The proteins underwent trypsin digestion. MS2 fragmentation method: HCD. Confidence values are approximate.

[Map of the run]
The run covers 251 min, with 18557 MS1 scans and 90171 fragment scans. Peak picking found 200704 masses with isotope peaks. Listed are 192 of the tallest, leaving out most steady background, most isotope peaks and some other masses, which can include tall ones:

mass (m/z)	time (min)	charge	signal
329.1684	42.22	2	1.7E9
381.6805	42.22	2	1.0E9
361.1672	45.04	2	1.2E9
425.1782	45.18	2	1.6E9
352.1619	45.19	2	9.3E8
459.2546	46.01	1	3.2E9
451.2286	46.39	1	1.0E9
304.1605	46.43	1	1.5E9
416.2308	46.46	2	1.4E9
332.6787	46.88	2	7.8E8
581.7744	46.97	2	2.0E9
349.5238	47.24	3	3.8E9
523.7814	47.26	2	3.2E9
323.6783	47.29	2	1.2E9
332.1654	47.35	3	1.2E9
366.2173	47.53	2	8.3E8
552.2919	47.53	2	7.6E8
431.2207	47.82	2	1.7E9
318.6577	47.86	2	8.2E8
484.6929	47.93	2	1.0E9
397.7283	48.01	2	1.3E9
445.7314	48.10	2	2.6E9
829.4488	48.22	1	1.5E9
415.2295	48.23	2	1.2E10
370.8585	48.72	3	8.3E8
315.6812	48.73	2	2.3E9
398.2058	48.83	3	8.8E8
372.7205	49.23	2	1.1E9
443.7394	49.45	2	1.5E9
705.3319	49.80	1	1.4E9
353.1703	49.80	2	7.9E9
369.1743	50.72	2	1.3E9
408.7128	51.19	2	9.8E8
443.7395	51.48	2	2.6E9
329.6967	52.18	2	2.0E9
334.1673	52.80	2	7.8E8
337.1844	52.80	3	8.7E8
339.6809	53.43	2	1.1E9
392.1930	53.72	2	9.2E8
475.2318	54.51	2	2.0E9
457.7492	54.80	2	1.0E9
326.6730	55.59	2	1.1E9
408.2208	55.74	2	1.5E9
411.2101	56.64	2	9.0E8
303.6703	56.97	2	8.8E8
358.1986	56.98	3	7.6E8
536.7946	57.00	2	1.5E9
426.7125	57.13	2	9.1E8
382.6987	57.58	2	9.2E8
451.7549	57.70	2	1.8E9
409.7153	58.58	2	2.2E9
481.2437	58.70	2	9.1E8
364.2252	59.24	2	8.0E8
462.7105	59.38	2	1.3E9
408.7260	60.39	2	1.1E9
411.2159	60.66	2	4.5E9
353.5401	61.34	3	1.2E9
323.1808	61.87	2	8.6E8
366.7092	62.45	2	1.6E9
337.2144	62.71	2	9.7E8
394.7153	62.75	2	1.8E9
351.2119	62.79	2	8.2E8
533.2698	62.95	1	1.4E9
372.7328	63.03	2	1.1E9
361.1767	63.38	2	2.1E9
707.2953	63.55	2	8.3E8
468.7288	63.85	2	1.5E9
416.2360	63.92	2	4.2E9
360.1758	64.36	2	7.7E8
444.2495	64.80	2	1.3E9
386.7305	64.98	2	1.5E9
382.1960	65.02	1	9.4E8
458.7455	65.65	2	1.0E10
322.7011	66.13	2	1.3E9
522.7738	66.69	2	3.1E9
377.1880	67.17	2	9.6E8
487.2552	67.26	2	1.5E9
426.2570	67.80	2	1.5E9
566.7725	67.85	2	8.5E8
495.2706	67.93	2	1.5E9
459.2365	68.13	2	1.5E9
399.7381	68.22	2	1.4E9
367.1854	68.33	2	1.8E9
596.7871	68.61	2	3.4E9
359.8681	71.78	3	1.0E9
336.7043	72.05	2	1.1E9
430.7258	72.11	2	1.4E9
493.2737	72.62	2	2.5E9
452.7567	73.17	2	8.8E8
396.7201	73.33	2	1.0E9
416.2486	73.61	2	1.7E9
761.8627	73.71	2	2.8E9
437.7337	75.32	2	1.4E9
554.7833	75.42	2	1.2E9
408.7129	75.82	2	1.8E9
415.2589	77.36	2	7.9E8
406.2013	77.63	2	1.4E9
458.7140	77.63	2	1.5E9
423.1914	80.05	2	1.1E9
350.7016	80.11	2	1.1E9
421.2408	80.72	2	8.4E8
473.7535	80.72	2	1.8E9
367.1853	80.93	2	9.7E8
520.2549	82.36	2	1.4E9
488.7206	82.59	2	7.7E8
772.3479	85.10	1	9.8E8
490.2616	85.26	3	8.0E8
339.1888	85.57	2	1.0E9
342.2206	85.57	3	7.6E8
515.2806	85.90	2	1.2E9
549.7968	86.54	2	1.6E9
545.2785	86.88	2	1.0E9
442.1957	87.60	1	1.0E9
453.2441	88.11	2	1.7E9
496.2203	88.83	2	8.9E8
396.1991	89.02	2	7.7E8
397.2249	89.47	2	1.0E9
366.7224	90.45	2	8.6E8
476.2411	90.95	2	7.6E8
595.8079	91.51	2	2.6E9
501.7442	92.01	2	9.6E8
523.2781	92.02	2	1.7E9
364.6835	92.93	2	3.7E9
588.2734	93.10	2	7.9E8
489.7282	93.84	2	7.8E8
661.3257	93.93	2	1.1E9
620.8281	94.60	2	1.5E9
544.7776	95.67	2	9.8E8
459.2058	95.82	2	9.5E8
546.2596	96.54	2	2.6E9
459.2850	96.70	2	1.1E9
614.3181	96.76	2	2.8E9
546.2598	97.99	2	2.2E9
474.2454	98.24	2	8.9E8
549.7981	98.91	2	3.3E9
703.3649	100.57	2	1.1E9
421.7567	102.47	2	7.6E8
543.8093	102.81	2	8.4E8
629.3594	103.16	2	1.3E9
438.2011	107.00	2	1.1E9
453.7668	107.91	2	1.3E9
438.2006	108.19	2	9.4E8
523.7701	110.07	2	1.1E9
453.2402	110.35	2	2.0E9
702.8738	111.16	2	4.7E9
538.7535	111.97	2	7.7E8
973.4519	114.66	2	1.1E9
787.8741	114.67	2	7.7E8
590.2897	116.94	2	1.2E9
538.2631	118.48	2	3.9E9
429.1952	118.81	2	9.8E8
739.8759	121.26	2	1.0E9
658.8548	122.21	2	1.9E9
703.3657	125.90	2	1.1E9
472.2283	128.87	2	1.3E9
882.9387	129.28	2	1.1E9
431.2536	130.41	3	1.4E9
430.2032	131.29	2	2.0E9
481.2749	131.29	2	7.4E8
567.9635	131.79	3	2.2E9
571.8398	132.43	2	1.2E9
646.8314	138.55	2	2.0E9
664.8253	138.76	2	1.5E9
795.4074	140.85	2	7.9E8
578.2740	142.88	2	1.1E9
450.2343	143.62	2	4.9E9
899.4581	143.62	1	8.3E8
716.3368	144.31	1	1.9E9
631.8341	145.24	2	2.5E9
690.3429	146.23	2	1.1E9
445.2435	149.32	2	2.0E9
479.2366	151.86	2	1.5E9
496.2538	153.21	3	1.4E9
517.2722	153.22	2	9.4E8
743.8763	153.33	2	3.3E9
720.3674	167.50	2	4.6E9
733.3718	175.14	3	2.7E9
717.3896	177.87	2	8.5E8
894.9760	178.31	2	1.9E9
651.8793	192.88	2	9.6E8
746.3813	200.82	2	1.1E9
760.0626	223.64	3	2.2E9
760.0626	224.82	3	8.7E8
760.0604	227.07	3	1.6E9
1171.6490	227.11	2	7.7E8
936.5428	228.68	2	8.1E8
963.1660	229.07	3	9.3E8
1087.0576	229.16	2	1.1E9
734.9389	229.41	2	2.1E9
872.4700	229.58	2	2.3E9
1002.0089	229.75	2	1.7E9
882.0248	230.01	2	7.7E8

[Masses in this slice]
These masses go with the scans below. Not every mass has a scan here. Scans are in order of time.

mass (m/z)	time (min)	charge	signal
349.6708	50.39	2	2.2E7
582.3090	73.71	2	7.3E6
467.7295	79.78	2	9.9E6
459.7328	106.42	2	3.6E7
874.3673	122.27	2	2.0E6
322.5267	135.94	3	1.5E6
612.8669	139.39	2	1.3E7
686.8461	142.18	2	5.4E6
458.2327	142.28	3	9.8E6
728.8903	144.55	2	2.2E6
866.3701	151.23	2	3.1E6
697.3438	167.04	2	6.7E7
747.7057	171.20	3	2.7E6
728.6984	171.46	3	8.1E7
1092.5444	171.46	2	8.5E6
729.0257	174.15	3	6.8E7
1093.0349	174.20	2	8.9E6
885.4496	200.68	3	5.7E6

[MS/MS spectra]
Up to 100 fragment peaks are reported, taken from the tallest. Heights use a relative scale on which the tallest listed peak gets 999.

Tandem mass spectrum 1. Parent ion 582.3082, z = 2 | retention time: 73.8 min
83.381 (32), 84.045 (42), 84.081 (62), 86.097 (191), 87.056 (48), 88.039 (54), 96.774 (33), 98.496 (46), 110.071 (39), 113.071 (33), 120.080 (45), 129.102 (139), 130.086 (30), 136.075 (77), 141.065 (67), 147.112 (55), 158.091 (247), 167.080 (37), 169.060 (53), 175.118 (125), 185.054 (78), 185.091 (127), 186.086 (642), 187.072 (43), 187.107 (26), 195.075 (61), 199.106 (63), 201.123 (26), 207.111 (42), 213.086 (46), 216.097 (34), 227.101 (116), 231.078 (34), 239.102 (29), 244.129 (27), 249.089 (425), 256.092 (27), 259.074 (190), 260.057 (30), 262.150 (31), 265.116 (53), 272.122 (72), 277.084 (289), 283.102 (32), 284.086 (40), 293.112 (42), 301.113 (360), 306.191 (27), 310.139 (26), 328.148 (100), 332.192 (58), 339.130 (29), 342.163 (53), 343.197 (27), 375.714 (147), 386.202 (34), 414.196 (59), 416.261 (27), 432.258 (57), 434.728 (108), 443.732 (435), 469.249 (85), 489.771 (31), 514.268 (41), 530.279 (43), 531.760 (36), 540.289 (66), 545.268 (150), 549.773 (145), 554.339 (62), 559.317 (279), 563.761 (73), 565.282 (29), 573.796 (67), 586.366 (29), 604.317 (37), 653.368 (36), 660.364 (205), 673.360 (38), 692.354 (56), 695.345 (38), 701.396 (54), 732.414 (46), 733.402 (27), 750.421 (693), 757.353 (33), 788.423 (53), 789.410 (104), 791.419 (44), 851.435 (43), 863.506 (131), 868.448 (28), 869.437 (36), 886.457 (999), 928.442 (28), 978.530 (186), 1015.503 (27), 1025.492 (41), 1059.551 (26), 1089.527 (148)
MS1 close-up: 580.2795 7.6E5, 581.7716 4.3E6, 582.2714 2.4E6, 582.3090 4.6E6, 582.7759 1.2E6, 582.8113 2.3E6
Proposed sequence: NADLPLAHGQK
ID confidence: very high
Assigned peaks:
* 84.045 = imm(Q-NH3)
* 84.081 = imm(K-NH3)
* 86.097 = imm(L/I)
* 87.056 = a1
* 88.039 = imm(D)
* 110.071 = imm(H)
* 129.102 = y1-H2O
* 130.086 = y1-NH3
* 147.112 = y1
* 158.091 = a2
* 169.060 = b2-NH3
* 186.086 = b2
* 283.102 = b3-H2O
* 284.086 = b3-NH3
* 301.113 = b3
* 332.192 = y3
* 375.714 = y7(2+)
* 386.202 = a4
* 414.196 = b4
* 432.258 = y8(2+)
* 469.249 = y4
* 489.771 = y9(2+)
* 540.289 = y5
* 573.796 = prec-NH3(2+)
* 604.317 = PLAHGQ internal
* 653.368 = y6
* 733.402 = y7-NH3
* 750.421 = y7
* 863.506 = y8
* 978.530 = y9

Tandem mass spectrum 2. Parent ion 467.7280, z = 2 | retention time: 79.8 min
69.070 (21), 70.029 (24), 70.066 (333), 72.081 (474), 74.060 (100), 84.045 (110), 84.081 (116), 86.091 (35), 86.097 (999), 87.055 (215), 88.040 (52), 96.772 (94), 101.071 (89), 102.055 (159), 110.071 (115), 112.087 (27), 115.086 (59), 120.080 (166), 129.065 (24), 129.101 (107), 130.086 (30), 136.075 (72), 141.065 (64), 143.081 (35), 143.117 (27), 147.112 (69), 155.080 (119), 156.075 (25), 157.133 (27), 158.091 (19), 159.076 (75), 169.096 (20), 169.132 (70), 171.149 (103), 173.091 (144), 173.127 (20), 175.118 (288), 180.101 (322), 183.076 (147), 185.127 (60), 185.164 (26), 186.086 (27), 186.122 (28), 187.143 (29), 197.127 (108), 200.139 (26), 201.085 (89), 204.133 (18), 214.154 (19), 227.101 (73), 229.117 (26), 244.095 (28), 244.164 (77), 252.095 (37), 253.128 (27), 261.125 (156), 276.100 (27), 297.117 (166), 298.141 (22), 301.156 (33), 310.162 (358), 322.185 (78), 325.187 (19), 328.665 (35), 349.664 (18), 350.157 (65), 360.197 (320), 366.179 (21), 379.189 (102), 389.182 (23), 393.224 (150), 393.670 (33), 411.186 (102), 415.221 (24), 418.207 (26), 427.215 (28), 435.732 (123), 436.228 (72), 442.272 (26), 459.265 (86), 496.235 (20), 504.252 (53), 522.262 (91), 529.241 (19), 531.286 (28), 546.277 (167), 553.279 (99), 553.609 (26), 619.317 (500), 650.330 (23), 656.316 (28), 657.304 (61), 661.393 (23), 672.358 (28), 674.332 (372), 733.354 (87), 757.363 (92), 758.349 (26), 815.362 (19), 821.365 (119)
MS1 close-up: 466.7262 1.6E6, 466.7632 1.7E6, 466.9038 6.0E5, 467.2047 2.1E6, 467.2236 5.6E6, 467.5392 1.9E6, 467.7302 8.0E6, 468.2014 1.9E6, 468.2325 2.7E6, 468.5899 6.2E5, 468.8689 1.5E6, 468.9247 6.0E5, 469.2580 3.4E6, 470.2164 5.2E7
Proposed sequence: IM[Oxidation]QWGQR
ID confidence: high
Assigned peaks:
* 84.045 = imm(Q-NH3)
* 86.097 = imm(L/I)
* 101.071 = imm(Q)
* 112.087 = imm(R-NH3)
* 158.091 = y1-NH3
* 175.118 = y1
* 197.127 = b2-CH4SO
* 261.125 = b2
* 325.187 = b3-CH4SO
* 360.197 = y3
* 379.189 = y6-CH4SO(2+)
* 389.182 = b3
* 411.186 = y6(2+)
* 435.732 = prec-CH4SO(2+)
* 546.277 = y4
* 657.304 = y5-NH3
* 674.332 = y5
* 821.365 = y6

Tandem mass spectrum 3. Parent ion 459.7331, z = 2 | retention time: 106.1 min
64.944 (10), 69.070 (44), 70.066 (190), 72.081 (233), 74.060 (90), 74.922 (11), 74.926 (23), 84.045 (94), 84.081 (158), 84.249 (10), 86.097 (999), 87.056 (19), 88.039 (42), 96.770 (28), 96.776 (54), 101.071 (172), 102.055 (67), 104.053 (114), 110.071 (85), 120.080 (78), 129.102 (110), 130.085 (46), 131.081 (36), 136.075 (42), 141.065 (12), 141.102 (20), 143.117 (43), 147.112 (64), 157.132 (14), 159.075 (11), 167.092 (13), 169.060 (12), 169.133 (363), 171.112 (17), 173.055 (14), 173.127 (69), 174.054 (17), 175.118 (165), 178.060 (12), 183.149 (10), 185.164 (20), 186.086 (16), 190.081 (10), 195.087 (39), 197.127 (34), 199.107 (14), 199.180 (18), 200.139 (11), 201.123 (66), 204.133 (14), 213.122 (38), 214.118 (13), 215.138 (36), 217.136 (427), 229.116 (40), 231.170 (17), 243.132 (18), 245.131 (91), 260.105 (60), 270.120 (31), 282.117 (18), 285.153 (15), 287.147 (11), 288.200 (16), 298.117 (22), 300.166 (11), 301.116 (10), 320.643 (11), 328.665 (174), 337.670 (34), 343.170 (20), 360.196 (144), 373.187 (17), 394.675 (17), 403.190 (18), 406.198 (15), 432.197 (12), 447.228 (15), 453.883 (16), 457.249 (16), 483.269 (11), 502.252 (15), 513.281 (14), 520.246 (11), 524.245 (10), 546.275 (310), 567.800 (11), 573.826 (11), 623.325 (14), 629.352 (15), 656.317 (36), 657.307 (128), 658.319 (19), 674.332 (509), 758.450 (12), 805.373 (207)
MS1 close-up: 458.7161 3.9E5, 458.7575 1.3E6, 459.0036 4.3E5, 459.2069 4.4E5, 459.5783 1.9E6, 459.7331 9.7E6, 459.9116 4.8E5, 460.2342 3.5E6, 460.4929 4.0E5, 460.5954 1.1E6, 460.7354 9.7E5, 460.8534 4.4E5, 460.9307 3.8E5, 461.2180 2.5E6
Against scan 2, this peptide measures about 15.99 Da lighter. Shared peaks include scan 2's y1, y3, y4 and y5. Shifted by that mass, divided by the ion's charge: scan 2's b2 to 245.131, b3 to 373.187, y6 to 805.373, y6(2+) to 403.190.
Proposed sequence: IMQWGQR
ID confidence: high
Assigned peaks:
* 84.045 = imm(Q-NH3)
* 86.097 = imm(L/I)
* 101.071 = imm(Q)
* 104.053 = imm(M)
* 175.118 = y1
* 186.086 = GQ internal
* 217.136 = a2
* 245.131 = b2
* 260.105 = MQ internal
* 337.670 = y5(2+)
* 343.170 = y3-NH3
* 360.196 = y3
* 373.187 = b3
* 394.675 = y6-NH3(2+)
* 403.190 = y6(2+)
* 546.275 = y4
* 657.307 = y5-NH3
* 674.332 = y5
* 805.373 = y6

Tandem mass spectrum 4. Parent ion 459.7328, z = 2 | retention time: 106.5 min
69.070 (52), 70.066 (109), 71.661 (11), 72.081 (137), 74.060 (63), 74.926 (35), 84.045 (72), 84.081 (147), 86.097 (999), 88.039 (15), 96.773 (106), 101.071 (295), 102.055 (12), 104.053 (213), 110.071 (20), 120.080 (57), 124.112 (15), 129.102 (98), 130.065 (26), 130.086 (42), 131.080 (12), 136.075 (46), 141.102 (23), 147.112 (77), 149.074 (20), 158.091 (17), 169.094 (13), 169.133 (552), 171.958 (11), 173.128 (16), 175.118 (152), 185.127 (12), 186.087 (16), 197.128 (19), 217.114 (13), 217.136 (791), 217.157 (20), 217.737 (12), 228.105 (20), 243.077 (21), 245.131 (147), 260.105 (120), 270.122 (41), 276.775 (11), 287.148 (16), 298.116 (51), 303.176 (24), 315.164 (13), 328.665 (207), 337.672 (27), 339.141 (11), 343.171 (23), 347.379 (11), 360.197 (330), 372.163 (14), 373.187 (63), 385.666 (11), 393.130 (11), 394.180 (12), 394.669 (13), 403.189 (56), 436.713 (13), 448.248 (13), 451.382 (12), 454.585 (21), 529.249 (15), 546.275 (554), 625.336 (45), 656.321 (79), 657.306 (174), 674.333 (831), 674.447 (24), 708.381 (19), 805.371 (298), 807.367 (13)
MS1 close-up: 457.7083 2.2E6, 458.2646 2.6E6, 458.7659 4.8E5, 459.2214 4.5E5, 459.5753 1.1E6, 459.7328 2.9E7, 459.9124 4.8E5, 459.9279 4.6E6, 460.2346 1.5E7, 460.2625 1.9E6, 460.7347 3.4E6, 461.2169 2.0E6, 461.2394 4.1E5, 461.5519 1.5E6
The same precursor as scan 3 and at about the same time. Recurring here: that scan's b3, y1, y3, y4, y5, y5(2+), y6 and y6(2+).
Proposed sequence: IMQWGQR
ID confidence: very high
Assigned peaks:
* 84.045 = imm(Q-NH3)
* 86.097 = imm(L/I)
* 101.071 = imm(Q)
* 104.053 = imm(M)
* 158.091 = y1-NH3
* 175.118 = y1
* 186.087 = GQ internal
* 217.136 = a2
* 245.131 = b2
* 260.105 = MQ internal
* 303.176 = y2
* 337.672 = y5(2+)
* 343.171 = y3-NH3
* 360.197 = y3
* 372.163 = QWG internal
* 373.187 = b3
* 403.189 = y6(2+)
* 529.249 = y4-NH3
* 546.275 = y4
* 657.306 = y5-NH3
* 674.333 = y5
* 805.371 = y6

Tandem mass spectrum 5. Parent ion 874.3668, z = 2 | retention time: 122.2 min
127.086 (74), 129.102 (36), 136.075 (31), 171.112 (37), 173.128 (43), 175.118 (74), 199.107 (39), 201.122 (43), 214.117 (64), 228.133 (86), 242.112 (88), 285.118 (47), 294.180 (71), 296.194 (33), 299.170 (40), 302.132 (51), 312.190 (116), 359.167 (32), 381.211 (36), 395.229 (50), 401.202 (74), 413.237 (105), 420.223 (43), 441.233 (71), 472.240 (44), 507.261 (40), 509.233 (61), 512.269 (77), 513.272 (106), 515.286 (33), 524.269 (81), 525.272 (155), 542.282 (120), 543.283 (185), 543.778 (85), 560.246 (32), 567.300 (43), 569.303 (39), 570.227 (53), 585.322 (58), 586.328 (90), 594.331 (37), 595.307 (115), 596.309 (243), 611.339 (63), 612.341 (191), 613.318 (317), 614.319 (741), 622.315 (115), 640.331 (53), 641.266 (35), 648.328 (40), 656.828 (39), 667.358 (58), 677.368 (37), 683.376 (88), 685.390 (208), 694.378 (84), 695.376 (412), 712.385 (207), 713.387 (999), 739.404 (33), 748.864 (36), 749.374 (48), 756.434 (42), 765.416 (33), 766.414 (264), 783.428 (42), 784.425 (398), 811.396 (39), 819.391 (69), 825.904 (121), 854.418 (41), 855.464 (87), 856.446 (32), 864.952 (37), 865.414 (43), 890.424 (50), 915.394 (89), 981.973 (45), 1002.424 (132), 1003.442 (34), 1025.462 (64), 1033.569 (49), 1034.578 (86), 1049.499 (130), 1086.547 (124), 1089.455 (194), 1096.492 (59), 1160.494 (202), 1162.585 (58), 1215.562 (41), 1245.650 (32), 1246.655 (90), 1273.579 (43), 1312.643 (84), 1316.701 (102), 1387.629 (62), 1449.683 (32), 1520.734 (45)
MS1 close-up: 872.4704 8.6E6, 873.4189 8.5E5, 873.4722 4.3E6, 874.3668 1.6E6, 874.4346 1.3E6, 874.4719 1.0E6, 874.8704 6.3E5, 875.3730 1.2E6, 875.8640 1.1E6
Proposed sequence: GDGMGGLASSGGSM[Oxidation]FSSAR
ID confidence: high
Assigned peaks:
* 175.118 = y1
* 420.223 = y4
* 570.227 = b7-H2O
* 641.266 = b8-H2O
* 915.394 = y9
* 1002.424 = y10
* 1025.462 = y11-CH4SO
* 1089.455 = y11
* 1096.492 = y12-CH4SO
* 1160.494 = y12
* 1273.579 = y13
* 1387.629 = y15

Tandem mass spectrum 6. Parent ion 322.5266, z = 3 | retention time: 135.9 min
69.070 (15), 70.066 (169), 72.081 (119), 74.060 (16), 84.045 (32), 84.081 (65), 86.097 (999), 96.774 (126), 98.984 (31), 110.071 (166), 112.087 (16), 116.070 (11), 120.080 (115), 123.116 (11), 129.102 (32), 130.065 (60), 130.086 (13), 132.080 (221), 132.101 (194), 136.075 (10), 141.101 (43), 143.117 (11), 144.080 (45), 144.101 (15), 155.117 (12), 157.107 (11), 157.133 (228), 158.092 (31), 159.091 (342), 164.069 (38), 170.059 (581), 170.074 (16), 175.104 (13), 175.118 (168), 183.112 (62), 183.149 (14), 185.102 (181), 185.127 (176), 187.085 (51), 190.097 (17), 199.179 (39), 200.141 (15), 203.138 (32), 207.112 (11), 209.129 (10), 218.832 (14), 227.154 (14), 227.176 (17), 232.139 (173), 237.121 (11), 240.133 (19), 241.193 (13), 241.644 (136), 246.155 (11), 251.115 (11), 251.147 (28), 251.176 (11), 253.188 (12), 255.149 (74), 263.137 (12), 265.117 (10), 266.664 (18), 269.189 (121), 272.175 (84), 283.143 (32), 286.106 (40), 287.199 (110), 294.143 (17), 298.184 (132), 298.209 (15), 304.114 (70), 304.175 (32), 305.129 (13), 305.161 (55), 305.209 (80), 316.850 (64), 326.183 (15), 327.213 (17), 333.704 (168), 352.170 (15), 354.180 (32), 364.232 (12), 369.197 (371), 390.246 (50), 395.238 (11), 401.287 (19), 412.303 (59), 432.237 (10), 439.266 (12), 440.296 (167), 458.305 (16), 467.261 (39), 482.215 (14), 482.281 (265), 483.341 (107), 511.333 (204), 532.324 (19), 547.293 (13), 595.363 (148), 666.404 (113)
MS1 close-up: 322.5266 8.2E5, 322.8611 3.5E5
Proposed sequence: WIALLHGR
ID confidence: very high
Assigned peaks:
* 86.097 = imm(L/I)
* 110.071 = imm(H)
* 112.087 = imm(R-NH3)
* 157.107 = y1-H2O
* 157.133 = IA-CO internal
* 158.092 = y1-NH3
* 159.091 = imm(W)
* 175.118 = y1
* 185.102 = y3(2+)
* 185.127 = IA internal
* 199.179 = LL-CO internal
* 227.176 = LL internal
* 232.139 = y2
* 241.644 = y4(2+)
* 251.147 = LH internal
* 272.175 = a2
* 298.184 = y5(2+)
* 298.209 = IAL internal
* 316.850 = prec-NH3(3+)
* 333.704 = y6(2+)
* 352.170 = y3-NH3
* 364.232 = LLH internal
* 369.197 = y3
* 390.246 = y7(2+)
* 482.281 = y4
* 595.363 = y5
* 666.404 = y6

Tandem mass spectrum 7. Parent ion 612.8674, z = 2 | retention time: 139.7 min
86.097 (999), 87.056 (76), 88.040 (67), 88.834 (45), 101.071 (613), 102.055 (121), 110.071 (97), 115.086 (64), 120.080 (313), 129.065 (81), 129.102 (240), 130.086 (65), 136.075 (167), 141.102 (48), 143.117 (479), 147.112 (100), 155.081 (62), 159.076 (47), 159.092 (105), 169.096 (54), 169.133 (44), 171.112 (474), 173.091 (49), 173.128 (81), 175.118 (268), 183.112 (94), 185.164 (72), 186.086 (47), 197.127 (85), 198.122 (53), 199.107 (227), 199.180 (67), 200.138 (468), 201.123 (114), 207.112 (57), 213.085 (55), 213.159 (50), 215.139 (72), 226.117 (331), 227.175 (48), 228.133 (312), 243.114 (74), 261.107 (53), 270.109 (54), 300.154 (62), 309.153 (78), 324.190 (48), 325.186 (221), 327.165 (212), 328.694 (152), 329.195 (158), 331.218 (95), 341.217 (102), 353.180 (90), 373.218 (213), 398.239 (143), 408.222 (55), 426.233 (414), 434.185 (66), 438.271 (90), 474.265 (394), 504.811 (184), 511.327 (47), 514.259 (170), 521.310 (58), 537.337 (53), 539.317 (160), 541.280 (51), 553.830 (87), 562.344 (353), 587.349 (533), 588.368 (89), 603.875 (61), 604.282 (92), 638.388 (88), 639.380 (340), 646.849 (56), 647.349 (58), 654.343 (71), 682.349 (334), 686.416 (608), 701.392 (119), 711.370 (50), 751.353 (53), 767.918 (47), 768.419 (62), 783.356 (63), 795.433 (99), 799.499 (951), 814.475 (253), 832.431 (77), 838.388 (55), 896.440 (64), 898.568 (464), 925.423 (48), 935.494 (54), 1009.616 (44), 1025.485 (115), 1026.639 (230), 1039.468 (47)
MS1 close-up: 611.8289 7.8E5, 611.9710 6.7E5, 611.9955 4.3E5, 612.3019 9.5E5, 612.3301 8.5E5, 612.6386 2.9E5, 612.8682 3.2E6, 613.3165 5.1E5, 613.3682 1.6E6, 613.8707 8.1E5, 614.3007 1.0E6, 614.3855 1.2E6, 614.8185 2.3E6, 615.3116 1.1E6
Proposed sequence: TPQVLVLTPTR
ID confidence: very high
Assigned peaks:
* 86.097 = imm(L/I)
* 101.071 = imm(Q)
* 171.112 = a2
* 175.118 = y1
* 185.164 = VL-CO internal
* 197.127 = LT-H2O internal
* 198.122 = PQ-CO internal
* 199.107 = b2
* 200.138 = QV-CO internal
* 213.159 = VL internal
* 215.139 = LT internal
* 226.117 = PQ internal
* 228.133 = QV internal
* 300.154 = TPT internal
* 309.153 = b3-H2O
* 325.186 = PQV internal
* 327.165 = b3
* 341.217 = QVL internal
* 373.218 = y3
* 398.239 = a4
* 408.222 = b4-H2O
* 426.233 = b4
* 438.271 = PQVL internal
* 474.265 = y4
* 504.811 = y9-H2O(2+)
* 521.310 = b5-H2O
* 537.337 = PQVLV internal
* 539.317 = b5
* 553.830 = y10-NH3(2+)
* 562.344 = y10(2+)
* 587.349 = y5
* 638.388 = b6
* 686.416 = y6
* 799.499 = y7
* 898.568 = y8

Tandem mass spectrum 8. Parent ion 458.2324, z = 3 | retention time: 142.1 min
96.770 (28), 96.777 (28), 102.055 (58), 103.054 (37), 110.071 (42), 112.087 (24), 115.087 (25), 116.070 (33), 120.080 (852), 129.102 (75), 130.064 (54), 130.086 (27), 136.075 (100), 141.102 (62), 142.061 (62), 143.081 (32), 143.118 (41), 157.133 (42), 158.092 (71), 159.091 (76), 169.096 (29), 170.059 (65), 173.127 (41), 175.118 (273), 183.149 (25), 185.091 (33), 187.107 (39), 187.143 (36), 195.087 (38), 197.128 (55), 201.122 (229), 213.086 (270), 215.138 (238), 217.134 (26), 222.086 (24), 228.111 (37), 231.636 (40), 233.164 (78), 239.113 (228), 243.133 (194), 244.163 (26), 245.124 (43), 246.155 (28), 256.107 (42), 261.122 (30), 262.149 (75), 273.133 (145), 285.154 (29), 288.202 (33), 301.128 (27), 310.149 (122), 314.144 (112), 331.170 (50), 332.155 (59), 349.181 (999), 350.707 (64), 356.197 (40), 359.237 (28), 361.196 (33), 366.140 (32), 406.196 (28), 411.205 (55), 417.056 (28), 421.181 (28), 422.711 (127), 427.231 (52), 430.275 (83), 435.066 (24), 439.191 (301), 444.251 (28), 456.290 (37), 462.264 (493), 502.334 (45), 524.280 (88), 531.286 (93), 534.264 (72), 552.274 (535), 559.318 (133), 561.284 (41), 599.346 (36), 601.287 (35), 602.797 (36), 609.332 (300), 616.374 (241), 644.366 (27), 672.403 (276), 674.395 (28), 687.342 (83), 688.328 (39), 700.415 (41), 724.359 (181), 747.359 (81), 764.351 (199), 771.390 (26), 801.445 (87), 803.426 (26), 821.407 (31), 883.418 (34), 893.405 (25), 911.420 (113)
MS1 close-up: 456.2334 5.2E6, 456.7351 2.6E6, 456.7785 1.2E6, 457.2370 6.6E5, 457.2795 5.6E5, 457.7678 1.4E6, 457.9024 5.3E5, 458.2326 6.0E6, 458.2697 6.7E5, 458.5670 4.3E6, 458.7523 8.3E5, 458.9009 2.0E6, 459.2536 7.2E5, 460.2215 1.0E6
Proposed sequence: THAELPDFISSR
ID confidence: very high
Assigned peaks:
* 102.055 = imm(E)
* 110.071 = imm(H)
* 112.087 = imm(R-NH3)
* 120.080 = imm(F)
* 158.092 = y1-NH3
* 173.127 = IS-CO internal
* 175.118 = y1
* 185.091 = PD-CO internal
* 201.122 = IS internal
* 213.086 = PD internal
* 215.138 = EL-CO internal
* 231.636 = y4(2+)
* 239.113 = b2
* 243.133 = EL internal
* 245.124 = y2-NH3
* 262.149 = y2
* 310.149 = b3
* 331.170 = y3-H2O
* 332.155 = y3-NH3
* 349.181 = y3
* 411.205 = y7(2+)
* 421.181 = b4-H2O
* 439.191 = b4
* 444.251 = y4-H2O
* 462.264 = y4
* 524.280 = a5
* 534.264 = b5-H2O
* 552.274 = b5
* 609.332 = y5
* 724.359 = y6
* 764.351 = b7
* 821.407 = y7
* 893.405 = b8-H2O
* 911.420 = b8

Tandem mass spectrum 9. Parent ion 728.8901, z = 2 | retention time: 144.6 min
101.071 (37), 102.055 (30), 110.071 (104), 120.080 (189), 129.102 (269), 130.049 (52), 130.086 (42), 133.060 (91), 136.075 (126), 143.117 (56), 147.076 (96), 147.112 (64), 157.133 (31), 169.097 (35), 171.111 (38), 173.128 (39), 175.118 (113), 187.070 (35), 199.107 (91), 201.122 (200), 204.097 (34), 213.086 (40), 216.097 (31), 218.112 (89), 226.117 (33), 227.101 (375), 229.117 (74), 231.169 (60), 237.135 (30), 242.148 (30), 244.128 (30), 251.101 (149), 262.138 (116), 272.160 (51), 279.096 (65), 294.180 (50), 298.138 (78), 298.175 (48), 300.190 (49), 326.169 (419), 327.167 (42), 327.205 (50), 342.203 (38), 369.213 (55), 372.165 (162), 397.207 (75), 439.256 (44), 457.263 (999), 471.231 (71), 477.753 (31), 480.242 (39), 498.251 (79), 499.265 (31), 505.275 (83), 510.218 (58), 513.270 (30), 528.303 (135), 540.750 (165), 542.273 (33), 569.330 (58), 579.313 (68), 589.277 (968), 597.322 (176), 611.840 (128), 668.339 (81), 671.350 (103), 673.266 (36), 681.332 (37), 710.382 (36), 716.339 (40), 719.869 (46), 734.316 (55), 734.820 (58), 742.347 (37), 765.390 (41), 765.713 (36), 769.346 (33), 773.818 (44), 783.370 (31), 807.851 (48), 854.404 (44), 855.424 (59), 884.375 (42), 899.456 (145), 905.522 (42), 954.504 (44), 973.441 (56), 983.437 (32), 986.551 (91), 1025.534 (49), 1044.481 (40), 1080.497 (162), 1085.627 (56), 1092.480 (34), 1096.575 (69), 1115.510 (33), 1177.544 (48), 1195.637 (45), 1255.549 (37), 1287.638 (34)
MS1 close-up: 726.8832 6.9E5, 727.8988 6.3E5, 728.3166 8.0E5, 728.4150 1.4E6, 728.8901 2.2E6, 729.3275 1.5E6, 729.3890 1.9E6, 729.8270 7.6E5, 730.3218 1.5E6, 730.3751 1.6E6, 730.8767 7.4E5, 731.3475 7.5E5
Proposed sequence: YAHVGDVIVAAVKD
ID confidence: high
Assigned peaks:
* 110.071 = imm(H)
* 136.075 = imm(Y)
* 244.128 = y2-H2O
* 262.138 = y2
* 372.165 = b3
* 471.231 = b4
* 477.753 = b9(2+)
* 513.270 = b10(2+)
* 611.840 = y12(2+)
* 742.347 = b7
* 855.424 = b8
* 954.504 = b9
* 986.551 = y10
* 1025.534 = b10
* 1085.627 = y11
* 1096.575 = b11
* 1195.637 = b12

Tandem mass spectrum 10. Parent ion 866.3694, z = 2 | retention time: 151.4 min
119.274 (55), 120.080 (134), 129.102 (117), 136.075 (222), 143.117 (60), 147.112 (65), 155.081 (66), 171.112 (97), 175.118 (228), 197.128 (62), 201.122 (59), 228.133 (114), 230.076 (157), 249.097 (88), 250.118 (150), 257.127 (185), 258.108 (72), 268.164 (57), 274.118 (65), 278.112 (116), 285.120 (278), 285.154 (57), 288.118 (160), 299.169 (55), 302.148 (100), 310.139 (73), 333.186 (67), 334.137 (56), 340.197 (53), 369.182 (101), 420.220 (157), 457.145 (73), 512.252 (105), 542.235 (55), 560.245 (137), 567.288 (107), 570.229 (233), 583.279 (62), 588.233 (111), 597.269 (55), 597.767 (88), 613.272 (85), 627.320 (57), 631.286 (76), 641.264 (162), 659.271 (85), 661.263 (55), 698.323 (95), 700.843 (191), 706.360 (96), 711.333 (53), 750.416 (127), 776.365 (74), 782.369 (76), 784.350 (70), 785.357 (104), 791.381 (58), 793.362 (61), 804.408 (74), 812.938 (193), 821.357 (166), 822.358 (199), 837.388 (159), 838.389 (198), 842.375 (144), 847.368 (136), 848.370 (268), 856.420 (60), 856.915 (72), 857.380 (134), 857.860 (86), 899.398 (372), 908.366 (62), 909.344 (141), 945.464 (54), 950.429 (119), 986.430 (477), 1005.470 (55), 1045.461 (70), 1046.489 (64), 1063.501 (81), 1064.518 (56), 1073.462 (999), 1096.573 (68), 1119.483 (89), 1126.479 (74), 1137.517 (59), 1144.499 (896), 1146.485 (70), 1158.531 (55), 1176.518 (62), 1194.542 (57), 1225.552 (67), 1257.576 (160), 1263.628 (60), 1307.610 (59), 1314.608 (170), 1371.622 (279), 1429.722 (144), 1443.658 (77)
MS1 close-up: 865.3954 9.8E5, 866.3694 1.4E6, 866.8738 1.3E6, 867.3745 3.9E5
Against scan 5, the neutral mass is about 15.99 Da lighter. The peaks in common include scan 5's y1 and y4. Shifted by that mass: scan 5's y9 to 899.398, y10 to 986.430, y11 to 1073.462, y12 to 1144.499, y13 to 1257.576.
Proposed sequence: GDGMGGLASSGGSMFSSAR
ID confidence: very high
Assigned peaks:
* 120.080 = imm(F)
* 143.117 = GL-CO internal
* 171.112 = GL internal
* 175.118 = y1
* 228.133 = GGL internal
* 230.076 = b3
* 299.169 = GGLA internal
* 333.186 = y3
* 420.220 = y4
* 457.145 = b6-H2O
* 560.245 = a7
* 567.288 = y5
* 570.229 = b7-H2O
* 588.233 = b7
* 631.286 = a8
* 641.264 = b8-H2O
* 659.271 = b8
* 698.323 = y6
* 785.357 = y7
* 842.375 = y8
* 857.860 = prec-NH3(2+)
* 899.398 = y9
* 986.430 = y10
* 1073.462 = y11
* 1126.479 = y12-H2O
* 1144.499 = y12
* 1257.576 = y13
* 1314.608 = y14
* 1371.622 = y15

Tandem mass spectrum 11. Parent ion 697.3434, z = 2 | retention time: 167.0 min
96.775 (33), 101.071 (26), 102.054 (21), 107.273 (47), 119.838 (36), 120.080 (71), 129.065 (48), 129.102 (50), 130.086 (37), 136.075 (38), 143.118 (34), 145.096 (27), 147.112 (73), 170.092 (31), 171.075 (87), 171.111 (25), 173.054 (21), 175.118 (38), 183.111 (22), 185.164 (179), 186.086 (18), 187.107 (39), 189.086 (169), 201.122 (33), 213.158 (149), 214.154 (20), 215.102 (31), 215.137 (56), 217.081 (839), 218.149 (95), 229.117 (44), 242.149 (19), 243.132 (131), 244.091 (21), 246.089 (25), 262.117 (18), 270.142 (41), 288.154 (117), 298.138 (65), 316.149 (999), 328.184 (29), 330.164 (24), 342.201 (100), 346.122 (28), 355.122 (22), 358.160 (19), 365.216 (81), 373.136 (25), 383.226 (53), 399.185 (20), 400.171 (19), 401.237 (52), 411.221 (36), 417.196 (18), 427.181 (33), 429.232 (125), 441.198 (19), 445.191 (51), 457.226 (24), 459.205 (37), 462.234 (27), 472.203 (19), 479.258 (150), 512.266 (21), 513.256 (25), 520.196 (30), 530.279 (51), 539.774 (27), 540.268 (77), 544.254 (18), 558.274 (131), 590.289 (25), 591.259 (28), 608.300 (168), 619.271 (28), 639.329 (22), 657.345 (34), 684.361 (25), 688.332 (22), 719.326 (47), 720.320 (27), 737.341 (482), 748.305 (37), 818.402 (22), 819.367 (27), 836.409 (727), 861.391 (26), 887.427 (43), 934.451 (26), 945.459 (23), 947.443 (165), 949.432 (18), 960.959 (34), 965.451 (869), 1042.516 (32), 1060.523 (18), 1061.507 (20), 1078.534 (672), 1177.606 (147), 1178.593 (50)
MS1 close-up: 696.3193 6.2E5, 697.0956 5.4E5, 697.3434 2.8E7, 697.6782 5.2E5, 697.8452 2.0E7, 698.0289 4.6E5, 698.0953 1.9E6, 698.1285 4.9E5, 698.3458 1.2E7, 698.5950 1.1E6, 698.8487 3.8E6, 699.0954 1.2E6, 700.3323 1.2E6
Proposed sequence: none found

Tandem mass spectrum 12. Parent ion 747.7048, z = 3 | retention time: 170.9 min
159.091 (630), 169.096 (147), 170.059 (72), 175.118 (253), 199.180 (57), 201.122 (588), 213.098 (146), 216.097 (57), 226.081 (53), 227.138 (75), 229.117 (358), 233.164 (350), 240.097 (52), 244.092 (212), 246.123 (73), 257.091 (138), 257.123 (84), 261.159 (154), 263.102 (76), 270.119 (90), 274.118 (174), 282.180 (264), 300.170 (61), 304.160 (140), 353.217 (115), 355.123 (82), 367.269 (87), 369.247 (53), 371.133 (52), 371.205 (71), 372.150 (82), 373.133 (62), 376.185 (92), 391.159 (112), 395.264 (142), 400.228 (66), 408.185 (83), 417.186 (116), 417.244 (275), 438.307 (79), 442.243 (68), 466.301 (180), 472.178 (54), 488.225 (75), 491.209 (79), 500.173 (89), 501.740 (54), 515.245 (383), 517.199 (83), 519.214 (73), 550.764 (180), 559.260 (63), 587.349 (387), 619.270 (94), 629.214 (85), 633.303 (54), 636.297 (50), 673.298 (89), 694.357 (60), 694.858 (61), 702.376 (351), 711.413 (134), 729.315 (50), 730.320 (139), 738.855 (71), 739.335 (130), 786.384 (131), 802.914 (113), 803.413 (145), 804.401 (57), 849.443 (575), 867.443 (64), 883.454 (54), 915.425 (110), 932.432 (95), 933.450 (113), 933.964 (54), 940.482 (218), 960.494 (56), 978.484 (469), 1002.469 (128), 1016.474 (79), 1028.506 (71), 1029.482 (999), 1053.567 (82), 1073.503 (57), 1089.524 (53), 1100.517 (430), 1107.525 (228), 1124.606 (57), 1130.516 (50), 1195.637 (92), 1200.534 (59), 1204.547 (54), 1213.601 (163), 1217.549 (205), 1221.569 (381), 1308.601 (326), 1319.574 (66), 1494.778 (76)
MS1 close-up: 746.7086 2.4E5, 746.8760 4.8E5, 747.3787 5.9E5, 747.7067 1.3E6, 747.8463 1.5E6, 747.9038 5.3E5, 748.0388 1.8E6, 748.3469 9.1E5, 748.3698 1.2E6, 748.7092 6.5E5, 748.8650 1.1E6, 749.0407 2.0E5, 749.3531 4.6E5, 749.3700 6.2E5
Proposed sequence: DLFDQQPALIAPGGNAYTH[Carbamidomethyl]R
ID confidence: moderate
Assigned peaks:
* 175.118 = y1
* 201.122 = a2
* 229.117 = b2
* 282.180 = PAL internal
* 369.247 = ALIA internal
* 372.150 = DQQ internal
* 376.185 = b3
* 391.159 = FDQ internal
* 395.264 = PALI internal
* 466.301 = PALIA internal
* 491.209 = b4
* 515.245 = y9(2+)
* 519.214 = FDQQ internal
* 550.764 = y10(2+)
* 619.270 = b5
* 633.303 = y4
* 729.315 = b6-H2O
* 802.914 = y15-H2O(2+)
* 803.413 = y15-NH3(2+)
* 867.443 = y16-NH3(2+)
* 915.425 = b8
* 932.432 = y8
* 1028.506 = b9
* 1029.482 = y9
* 1100.517 = y10
* 1213.601 = y11
* 1494.778 = y14

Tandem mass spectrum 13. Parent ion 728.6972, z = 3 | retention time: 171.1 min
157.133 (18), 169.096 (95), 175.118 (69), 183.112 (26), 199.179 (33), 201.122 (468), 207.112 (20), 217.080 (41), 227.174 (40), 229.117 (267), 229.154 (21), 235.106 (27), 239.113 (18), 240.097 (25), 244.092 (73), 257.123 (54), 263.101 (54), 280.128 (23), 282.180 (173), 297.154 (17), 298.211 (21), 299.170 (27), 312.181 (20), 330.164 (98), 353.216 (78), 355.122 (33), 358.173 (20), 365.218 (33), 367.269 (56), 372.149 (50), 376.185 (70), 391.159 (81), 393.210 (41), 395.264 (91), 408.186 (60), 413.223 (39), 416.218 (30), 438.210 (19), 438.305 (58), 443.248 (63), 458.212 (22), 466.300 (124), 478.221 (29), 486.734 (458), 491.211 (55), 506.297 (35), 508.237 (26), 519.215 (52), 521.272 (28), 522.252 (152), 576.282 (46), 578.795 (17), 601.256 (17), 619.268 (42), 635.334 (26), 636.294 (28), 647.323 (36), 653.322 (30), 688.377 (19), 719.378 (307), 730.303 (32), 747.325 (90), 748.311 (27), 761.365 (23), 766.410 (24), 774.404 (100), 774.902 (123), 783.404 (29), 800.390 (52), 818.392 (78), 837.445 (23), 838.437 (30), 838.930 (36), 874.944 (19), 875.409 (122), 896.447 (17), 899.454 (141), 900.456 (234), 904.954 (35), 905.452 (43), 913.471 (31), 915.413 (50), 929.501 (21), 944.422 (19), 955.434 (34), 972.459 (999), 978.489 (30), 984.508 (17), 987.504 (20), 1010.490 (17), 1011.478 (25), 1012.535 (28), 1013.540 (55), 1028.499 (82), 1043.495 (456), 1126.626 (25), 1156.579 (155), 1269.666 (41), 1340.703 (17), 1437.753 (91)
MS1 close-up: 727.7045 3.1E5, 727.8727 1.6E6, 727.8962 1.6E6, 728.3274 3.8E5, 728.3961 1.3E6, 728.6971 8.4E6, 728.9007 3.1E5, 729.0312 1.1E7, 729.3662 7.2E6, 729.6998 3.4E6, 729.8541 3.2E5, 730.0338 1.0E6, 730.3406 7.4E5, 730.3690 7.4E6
Proposed sequence: DLFDQQPALIAPGGNAYTHR
ID confidence: very high
Assigned peaks:
* 169.096 = PA internal
* 175.118 = y1
* 199.179 = LI-CO internal
* 201.122 = a2
* 207.112 = AY-CO internal
* 227.174 = LI internal
* 229.117 = b2
* 235.106 = AY internal
* 239.113 = TH internal
* 244.092 = DQ internal
* 257.123 = QQ internal
* 263.101 = FD internal
* 282.180 = PAL internal
* 297.154 = QPA internal
* 298.211 = ALI internal
* 358.173 = b3-H2O
* 372.149 = DQQ internal
* 376.185 = b3
* 391.159 = FDQ internal
* 395.264 = PALI internal
* 413.223 = y3
* 438.210 = y8(2+)
* 466.300 = PALIA internal
* 478.221 = y9-NH3(2+)
* 486.734 = y9(2+)
* 491.211 = b4
* 519.215 = FDQQ internal
* 522.252 = y10(2+)
* 576.282 = y4
* 578.795 = y11(2+)
* 601.256 = b5-H2O
* 619.268 = b5
* 635.334 = y12(2+)
* 647.323 = y5
* 719.378 = y14(2+)
* 730.303 = b6-NH3
* 747.325 = b6
* 761.365 = y6
* 774.404 = y15-H2O(2+)
* 774.902 = y15-NH3(2+)
* 783.404 = y15(2+)
* 818.392 = y7
* 838.437 = y16-H2O(2+)
* 838.930 = y16-NH3(2+)
* 875.409 = y8
* 896.447 = y17-NH3(2+)
* 904.954 = y17(2+)
* 905.452 = y17(2+)+i
* 915.413 = b8
* 955.434 = y9-NH3
* 972.459 = y9
* 978.489 = y18(2+)
* 1010.490 = b9-H2O
* 1011.478 = b9-NH3
* 1028.499 = b9
* 1043.495 = y10
* 1156.579 = y11
* 1269.666 = y12
* 1340.703 = y13
* 1437.753 = y14

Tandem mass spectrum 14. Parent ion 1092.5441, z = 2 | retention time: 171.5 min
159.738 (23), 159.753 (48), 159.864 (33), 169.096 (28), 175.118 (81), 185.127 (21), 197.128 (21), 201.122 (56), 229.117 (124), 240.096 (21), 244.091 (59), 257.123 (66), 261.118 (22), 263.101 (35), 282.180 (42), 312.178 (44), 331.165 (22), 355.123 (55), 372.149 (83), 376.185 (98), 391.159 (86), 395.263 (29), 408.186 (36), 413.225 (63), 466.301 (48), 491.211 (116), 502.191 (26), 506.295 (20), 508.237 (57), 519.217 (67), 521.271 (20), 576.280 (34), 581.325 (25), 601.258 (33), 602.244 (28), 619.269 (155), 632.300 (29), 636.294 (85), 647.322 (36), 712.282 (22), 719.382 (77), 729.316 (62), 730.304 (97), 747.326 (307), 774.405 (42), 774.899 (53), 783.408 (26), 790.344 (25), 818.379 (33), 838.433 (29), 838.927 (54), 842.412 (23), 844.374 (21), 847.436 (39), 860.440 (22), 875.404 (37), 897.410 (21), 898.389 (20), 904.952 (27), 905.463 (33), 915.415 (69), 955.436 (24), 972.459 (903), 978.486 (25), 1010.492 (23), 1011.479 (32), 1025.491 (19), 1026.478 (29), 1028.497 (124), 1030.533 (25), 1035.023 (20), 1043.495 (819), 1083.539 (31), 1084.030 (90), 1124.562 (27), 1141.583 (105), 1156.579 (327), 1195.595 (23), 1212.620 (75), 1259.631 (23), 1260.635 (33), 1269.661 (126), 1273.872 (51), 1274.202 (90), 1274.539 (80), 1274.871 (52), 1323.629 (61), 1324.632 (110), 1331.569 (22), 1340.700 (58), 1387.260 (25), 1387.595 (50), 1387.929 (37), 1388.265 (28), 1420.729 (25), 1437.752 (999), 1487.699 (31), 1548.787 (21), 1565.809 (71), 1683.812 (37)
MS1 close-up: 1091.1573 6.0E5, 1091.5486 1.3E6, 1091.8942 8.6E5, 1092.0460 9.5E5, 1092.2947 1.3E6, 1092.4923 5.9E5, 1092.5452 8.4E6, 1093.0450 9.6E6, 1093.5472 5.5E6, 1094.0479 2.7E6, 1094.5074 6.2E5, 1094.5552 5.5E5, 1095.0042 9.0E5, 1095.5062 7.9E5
The same neutral mass as scan 13, in a different charge state and at about the same time. The peaks in common include scan 13's y11, y12, y13, y14, y14(2+), y15(2+), y17(2+) and y18(2+).
Proposed sequence: DLFDQQPALIAPGGNAYTHR
ID confidence: very high
Assigned peaks:
* 169.096 = PA internal
* 175.118 = y1
* 185.127 = AL internal
* 201.122 = a2
* 229.117 = b2
* 244.091 = DQ internal
* 257.123 = QQ internal
* 263.101 = FD internal
* 282.180 = PAL internal
* 312.178 = y2
* 372.149 = DQQ internal
* 376.185 = b3
* 391.159 = FDQ internal
* 395.263 = PALI internal
* 413.225 = y3
* 466.301 = PALIA internal
* 491.211 = b4
* 519.217 = FDQQ internal
* 576.280 = y4
* 601.258 = b5-H2O
* 602.244 = b5-NH3
* 619.269 = b5
* 647.322 = y5
* 719.382 = y14(2+)
* 729.316 = b6-H2O
* 730.304 = b6-NH3
* 747.326 = b6
* 774.405 = y15-H2O(2+)
* 774.899 = y15-NH3(2+)
* 783.408 = y15(2+)
* 818.379 = y7
* 838.433 = y16-H2O(2+)
* 838.927 = y16-NH3(2+)
* 844.374 = b7
* 847.436 = y16(2+)
* 875.404 = y8
* 897.410 = b8-H2O
* 898.389 = b8-NH3
* 904.952 = y17(2+)
* 915.415 = b8
* 955.436 = y9-NH3
* 972.459 = y9
* 978.486 = y18(2+)
* 1010.492 = b9-H2O
* 1011.479 = b9-NH3
* 1025.491 = y10-H2O
* 1026.478 = y10-NH3
* 1028.497 = b9
* 1035.023 = y19(2+)
* 1043.495 = y10
* 1083.539 = prec-H2O(2+)
* 1084.030 = prec-NH3(2+)
* 1124.562 = b10-NH3
* 1141.583 = b10
* 1156.579 = y11
* 1195.595 = b11-NH3
* 1212.620 = b11
* 1269.661 = y12
* 1340.700 = y13
* 1420.729 = y14-NH3
* 1437.752 = y14
* 1548.787 = y15-NH3
* 1565.809 = y15

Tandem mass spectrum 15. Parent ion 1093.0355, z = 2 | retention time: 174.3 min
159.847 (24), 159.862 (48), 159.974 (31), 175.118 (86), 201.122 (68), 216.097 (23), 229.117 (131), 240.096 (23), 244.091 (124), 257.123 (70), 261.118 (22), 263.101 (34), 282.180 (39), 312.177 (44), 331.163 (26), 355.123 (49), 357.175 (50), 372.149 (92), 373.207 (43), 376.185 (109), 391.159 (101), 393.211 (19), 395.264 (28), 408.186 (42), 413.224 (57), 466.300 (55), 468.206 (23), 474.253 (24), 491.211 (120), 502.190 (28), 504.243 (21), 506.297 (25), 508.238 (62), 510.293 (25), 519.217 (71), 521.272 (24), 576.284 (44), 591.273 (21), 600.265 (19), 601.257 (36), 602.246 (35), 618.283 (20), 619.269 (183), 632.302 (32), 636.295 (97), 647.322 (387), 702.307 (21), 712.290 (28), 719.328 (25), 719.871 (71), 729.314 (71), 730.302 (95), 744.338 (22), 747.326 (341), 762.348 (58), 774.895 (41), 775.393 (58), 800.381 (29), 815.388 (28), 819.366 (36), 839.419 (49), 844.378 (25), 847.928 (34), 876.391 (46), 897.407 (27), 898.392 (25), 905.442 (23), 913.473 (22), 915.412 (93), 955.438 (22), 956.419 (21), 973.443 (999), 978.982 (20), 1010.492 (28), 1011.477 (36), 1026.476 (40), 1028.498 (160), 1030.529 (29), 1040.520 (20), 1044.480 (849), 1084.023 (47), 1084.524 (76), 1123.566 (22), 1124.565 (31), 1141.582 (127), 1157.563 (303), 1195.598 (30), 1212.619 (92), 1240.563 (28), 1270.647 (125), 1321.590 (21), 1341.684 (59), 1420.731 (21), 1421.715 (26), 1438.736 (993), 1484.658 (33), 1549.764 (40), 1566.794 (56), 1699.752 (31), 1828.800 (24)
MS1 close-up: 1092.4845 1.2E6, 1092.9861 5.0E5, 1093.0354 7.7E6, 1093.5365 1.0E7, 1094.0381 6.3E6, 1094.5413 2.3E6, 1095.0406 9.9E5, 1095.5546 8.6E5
Against scan 14, the neutral mass is about 0.98 Da heavier. Recurring here: that scan's b9, b10, b11, y1, y2, y3, y4 and y5. Shifted by that mass: that scan's y7 to 819.366, y8 to 876.391, y9 to 973.443, y10 to 1044.480, y11 to 1157.563.
Proposed sequence: DLFDQQPALIAPGGN[Deamidated]AYTHR
ID confidence: very high
Assigned peaks:
* 175.118 = y1
* 201.122 = a2
* 216.097 = DQ-CO internal
* 229.117 = b2
* 244.091 = DQ internal
* 257.123 = QQ internal
* 263.101 = FD internal
* 282.180 = PAL internal
* 312.177 = y2
* 372.149 = DQQ internal
* 376.185 = b3
* 391.159 = FDQ internal
* 395.264 = PALI internal
* 413.224 = y3
* 466.300 = PALIA internal
* 491.211 = b4
* 504.243 = LFDQ internal
* 519.217 = FDQQ internal
* 576.284 = y4
* 591.273 = a5
* 601.257 = b5-H2O
* 602.246 = b5-NH3
* 619.269 = b5
* 647.322 = y5
* 719.328 = a6
* 719.871 = y14(2+)
* 729.314 = b6-H2O
* 730.302 = b6-NH3
* 744.338 = y6-H2O
* 747.326 = b6
* 762.348 = y6
* 774.895 = y15-H2O(2+)
* 775.393 = y15-NH3(2+)
* 819.366 = y7
* 839.419 = y16-NH3(2+)
* 844.378 = b7
* 847.928 = y16(2+)
* 876.391 = y8
* 897.407 = b8-H2O
* 898.392 = b8-NH3
* 905.442 = y17(2+)
* 915.412 = b8
* 955.438 = y9-H2O
* 956.419 = y9-NH3
* 973.443 = y9
* 978.982 = y18(2+)
* 1010.492 = b9-H2O
* 1011.477 = b9-NH3
* 1026.476 = y10-H2O
* 1028.498 = b9
* 1044.480 = y10
* 1084.023 = prec-H2O(2+)
* 1084.524 = prec-NH3(2+)
* 1123.566 = b10-H2O
* 1124.565 = b10-NH3
* 1141.582 = b10
* 1157.563 = y11
* 1195.598 = b11-NH3
* 1212.619 = b11
* 1270.647 = y12
* 1341.684 = y13
* 1420.731 = y14-H2O
* 1421.715 = y14-NH3
* 1438.736 = y14
* 1549.764 = y15-NH3
* 1566.794 = y15

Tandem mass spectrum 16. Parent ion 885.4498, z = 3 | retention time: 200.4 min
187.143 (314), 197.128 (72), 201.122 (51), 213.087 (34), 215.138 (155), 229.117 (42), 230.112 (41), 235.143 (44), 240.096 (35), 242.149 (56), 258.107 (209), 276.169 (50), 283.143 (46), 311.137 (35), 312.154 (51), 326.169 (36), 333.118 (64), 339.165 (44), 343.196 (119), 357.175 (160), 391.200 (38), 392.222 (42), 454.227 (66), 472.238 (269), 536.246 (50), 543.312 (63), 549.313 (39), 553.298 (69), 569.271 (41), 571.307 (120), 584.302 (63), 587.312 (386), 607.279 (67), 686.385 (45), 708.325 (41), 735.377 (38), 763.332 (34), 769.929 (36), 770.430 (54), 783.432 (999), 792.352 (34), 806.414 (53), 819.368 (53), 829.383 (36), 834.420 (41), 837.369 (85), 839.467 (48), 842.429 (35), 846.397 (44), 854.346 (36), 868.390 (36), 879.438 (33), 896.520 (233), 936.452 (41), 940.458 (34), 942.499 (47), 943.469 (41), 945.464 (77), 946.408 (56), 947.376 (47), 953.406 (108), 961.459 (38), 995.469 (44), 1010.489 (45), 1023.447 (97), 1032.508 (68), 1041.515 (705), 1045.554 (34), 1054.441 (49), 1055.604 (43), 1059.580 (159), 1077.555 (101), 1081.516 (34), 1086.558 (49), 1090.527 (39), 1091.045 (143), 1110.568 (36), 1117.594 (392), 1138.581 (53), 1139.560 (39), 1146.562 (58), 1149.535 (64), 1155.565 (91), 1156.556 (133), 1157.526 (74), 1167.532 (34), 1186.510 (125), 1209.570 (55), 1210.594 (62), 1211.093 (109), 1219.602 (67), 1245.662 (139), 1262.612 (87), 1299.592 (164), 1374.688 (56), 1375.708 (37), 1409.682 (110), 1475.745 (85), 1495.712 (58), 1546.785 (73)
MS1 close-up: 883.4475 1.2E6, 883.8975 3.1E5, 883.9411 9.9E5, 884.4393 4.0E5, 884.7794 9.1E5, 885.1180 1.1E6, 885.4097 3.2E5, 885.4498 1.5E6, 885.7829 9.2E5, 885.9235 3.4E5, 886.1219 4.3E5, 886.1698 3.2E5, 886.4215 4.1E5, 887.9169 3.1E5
Proposed sequence: TLQEVVVDSHATEWYLPVPLSDR
ID confidence: very high
Assigned peaks:
* 187.143 = a2
* 197.128 = b2-H2O
* 215.138 = b2
* 326.169 = b3-NH3
* 339.165 = QEV-H2O internal
* 343.196 = b3
* 357.175 = QEV internal
* 392.222 = y7(2+)
* 454.227 = b4-H2O
* 472.238 = b4
* 543.312 = a5
* 553.298 = b5-H2O
* 571.307 = b5
* 587.312 = y5
* 686.385 = y6
* 783.432 = y7
* 842.429 = y14(2+)
* 879.438 = prec-H2O(3+)
* 896.520 = y8
* 936.452 = b16(2+)
* 1059.580 = y9
* 1245.662 = y10
* 1374.688 = y11
* 1409.682 = b13
* 1475.745 = y12
* 1546.785 = y13

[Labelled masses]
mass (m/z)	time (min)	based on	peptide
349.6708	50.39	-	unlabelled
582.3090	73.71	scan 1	NADLPLAHGQK
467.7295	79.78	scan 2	IM[Oxidation]QWGQR
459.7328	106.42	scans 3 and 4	IMQWGQR
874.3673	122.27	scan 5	GDGMGGLASSGGSM[Oxidation]FSSAR
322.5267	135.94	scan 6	WIALLHGR
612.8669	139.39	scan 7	TPQVLVLTPTR
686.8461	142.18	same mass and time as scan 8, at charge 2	THAELPDFISSR
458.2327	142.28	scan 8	THAELPDFISSR
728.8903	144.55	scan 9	YAHVGDVIVAAVKD
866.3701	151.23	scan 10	GDGMGGLASSGGSMFSSAR
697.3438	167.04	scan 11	unlabelled
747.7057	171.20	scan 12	DLFDQQPALIAPGGNAYTH[Carbamidomethyl]R (uncertain)
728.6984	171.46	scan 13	DLFDQQPALIAPGGNAYTHR
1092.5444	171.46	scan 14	DLFDQQPALIAPGGNAYTHR
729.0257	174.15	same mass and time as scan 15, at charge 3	DLFDQQPALIAPGGN[Deamidated]AYTHR
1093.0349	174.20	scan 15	DLFDQQPALIAPGGN[Deamidated]AYTHR
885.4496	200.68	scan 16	TLQEVVVDSHATEWYLPVPLSDR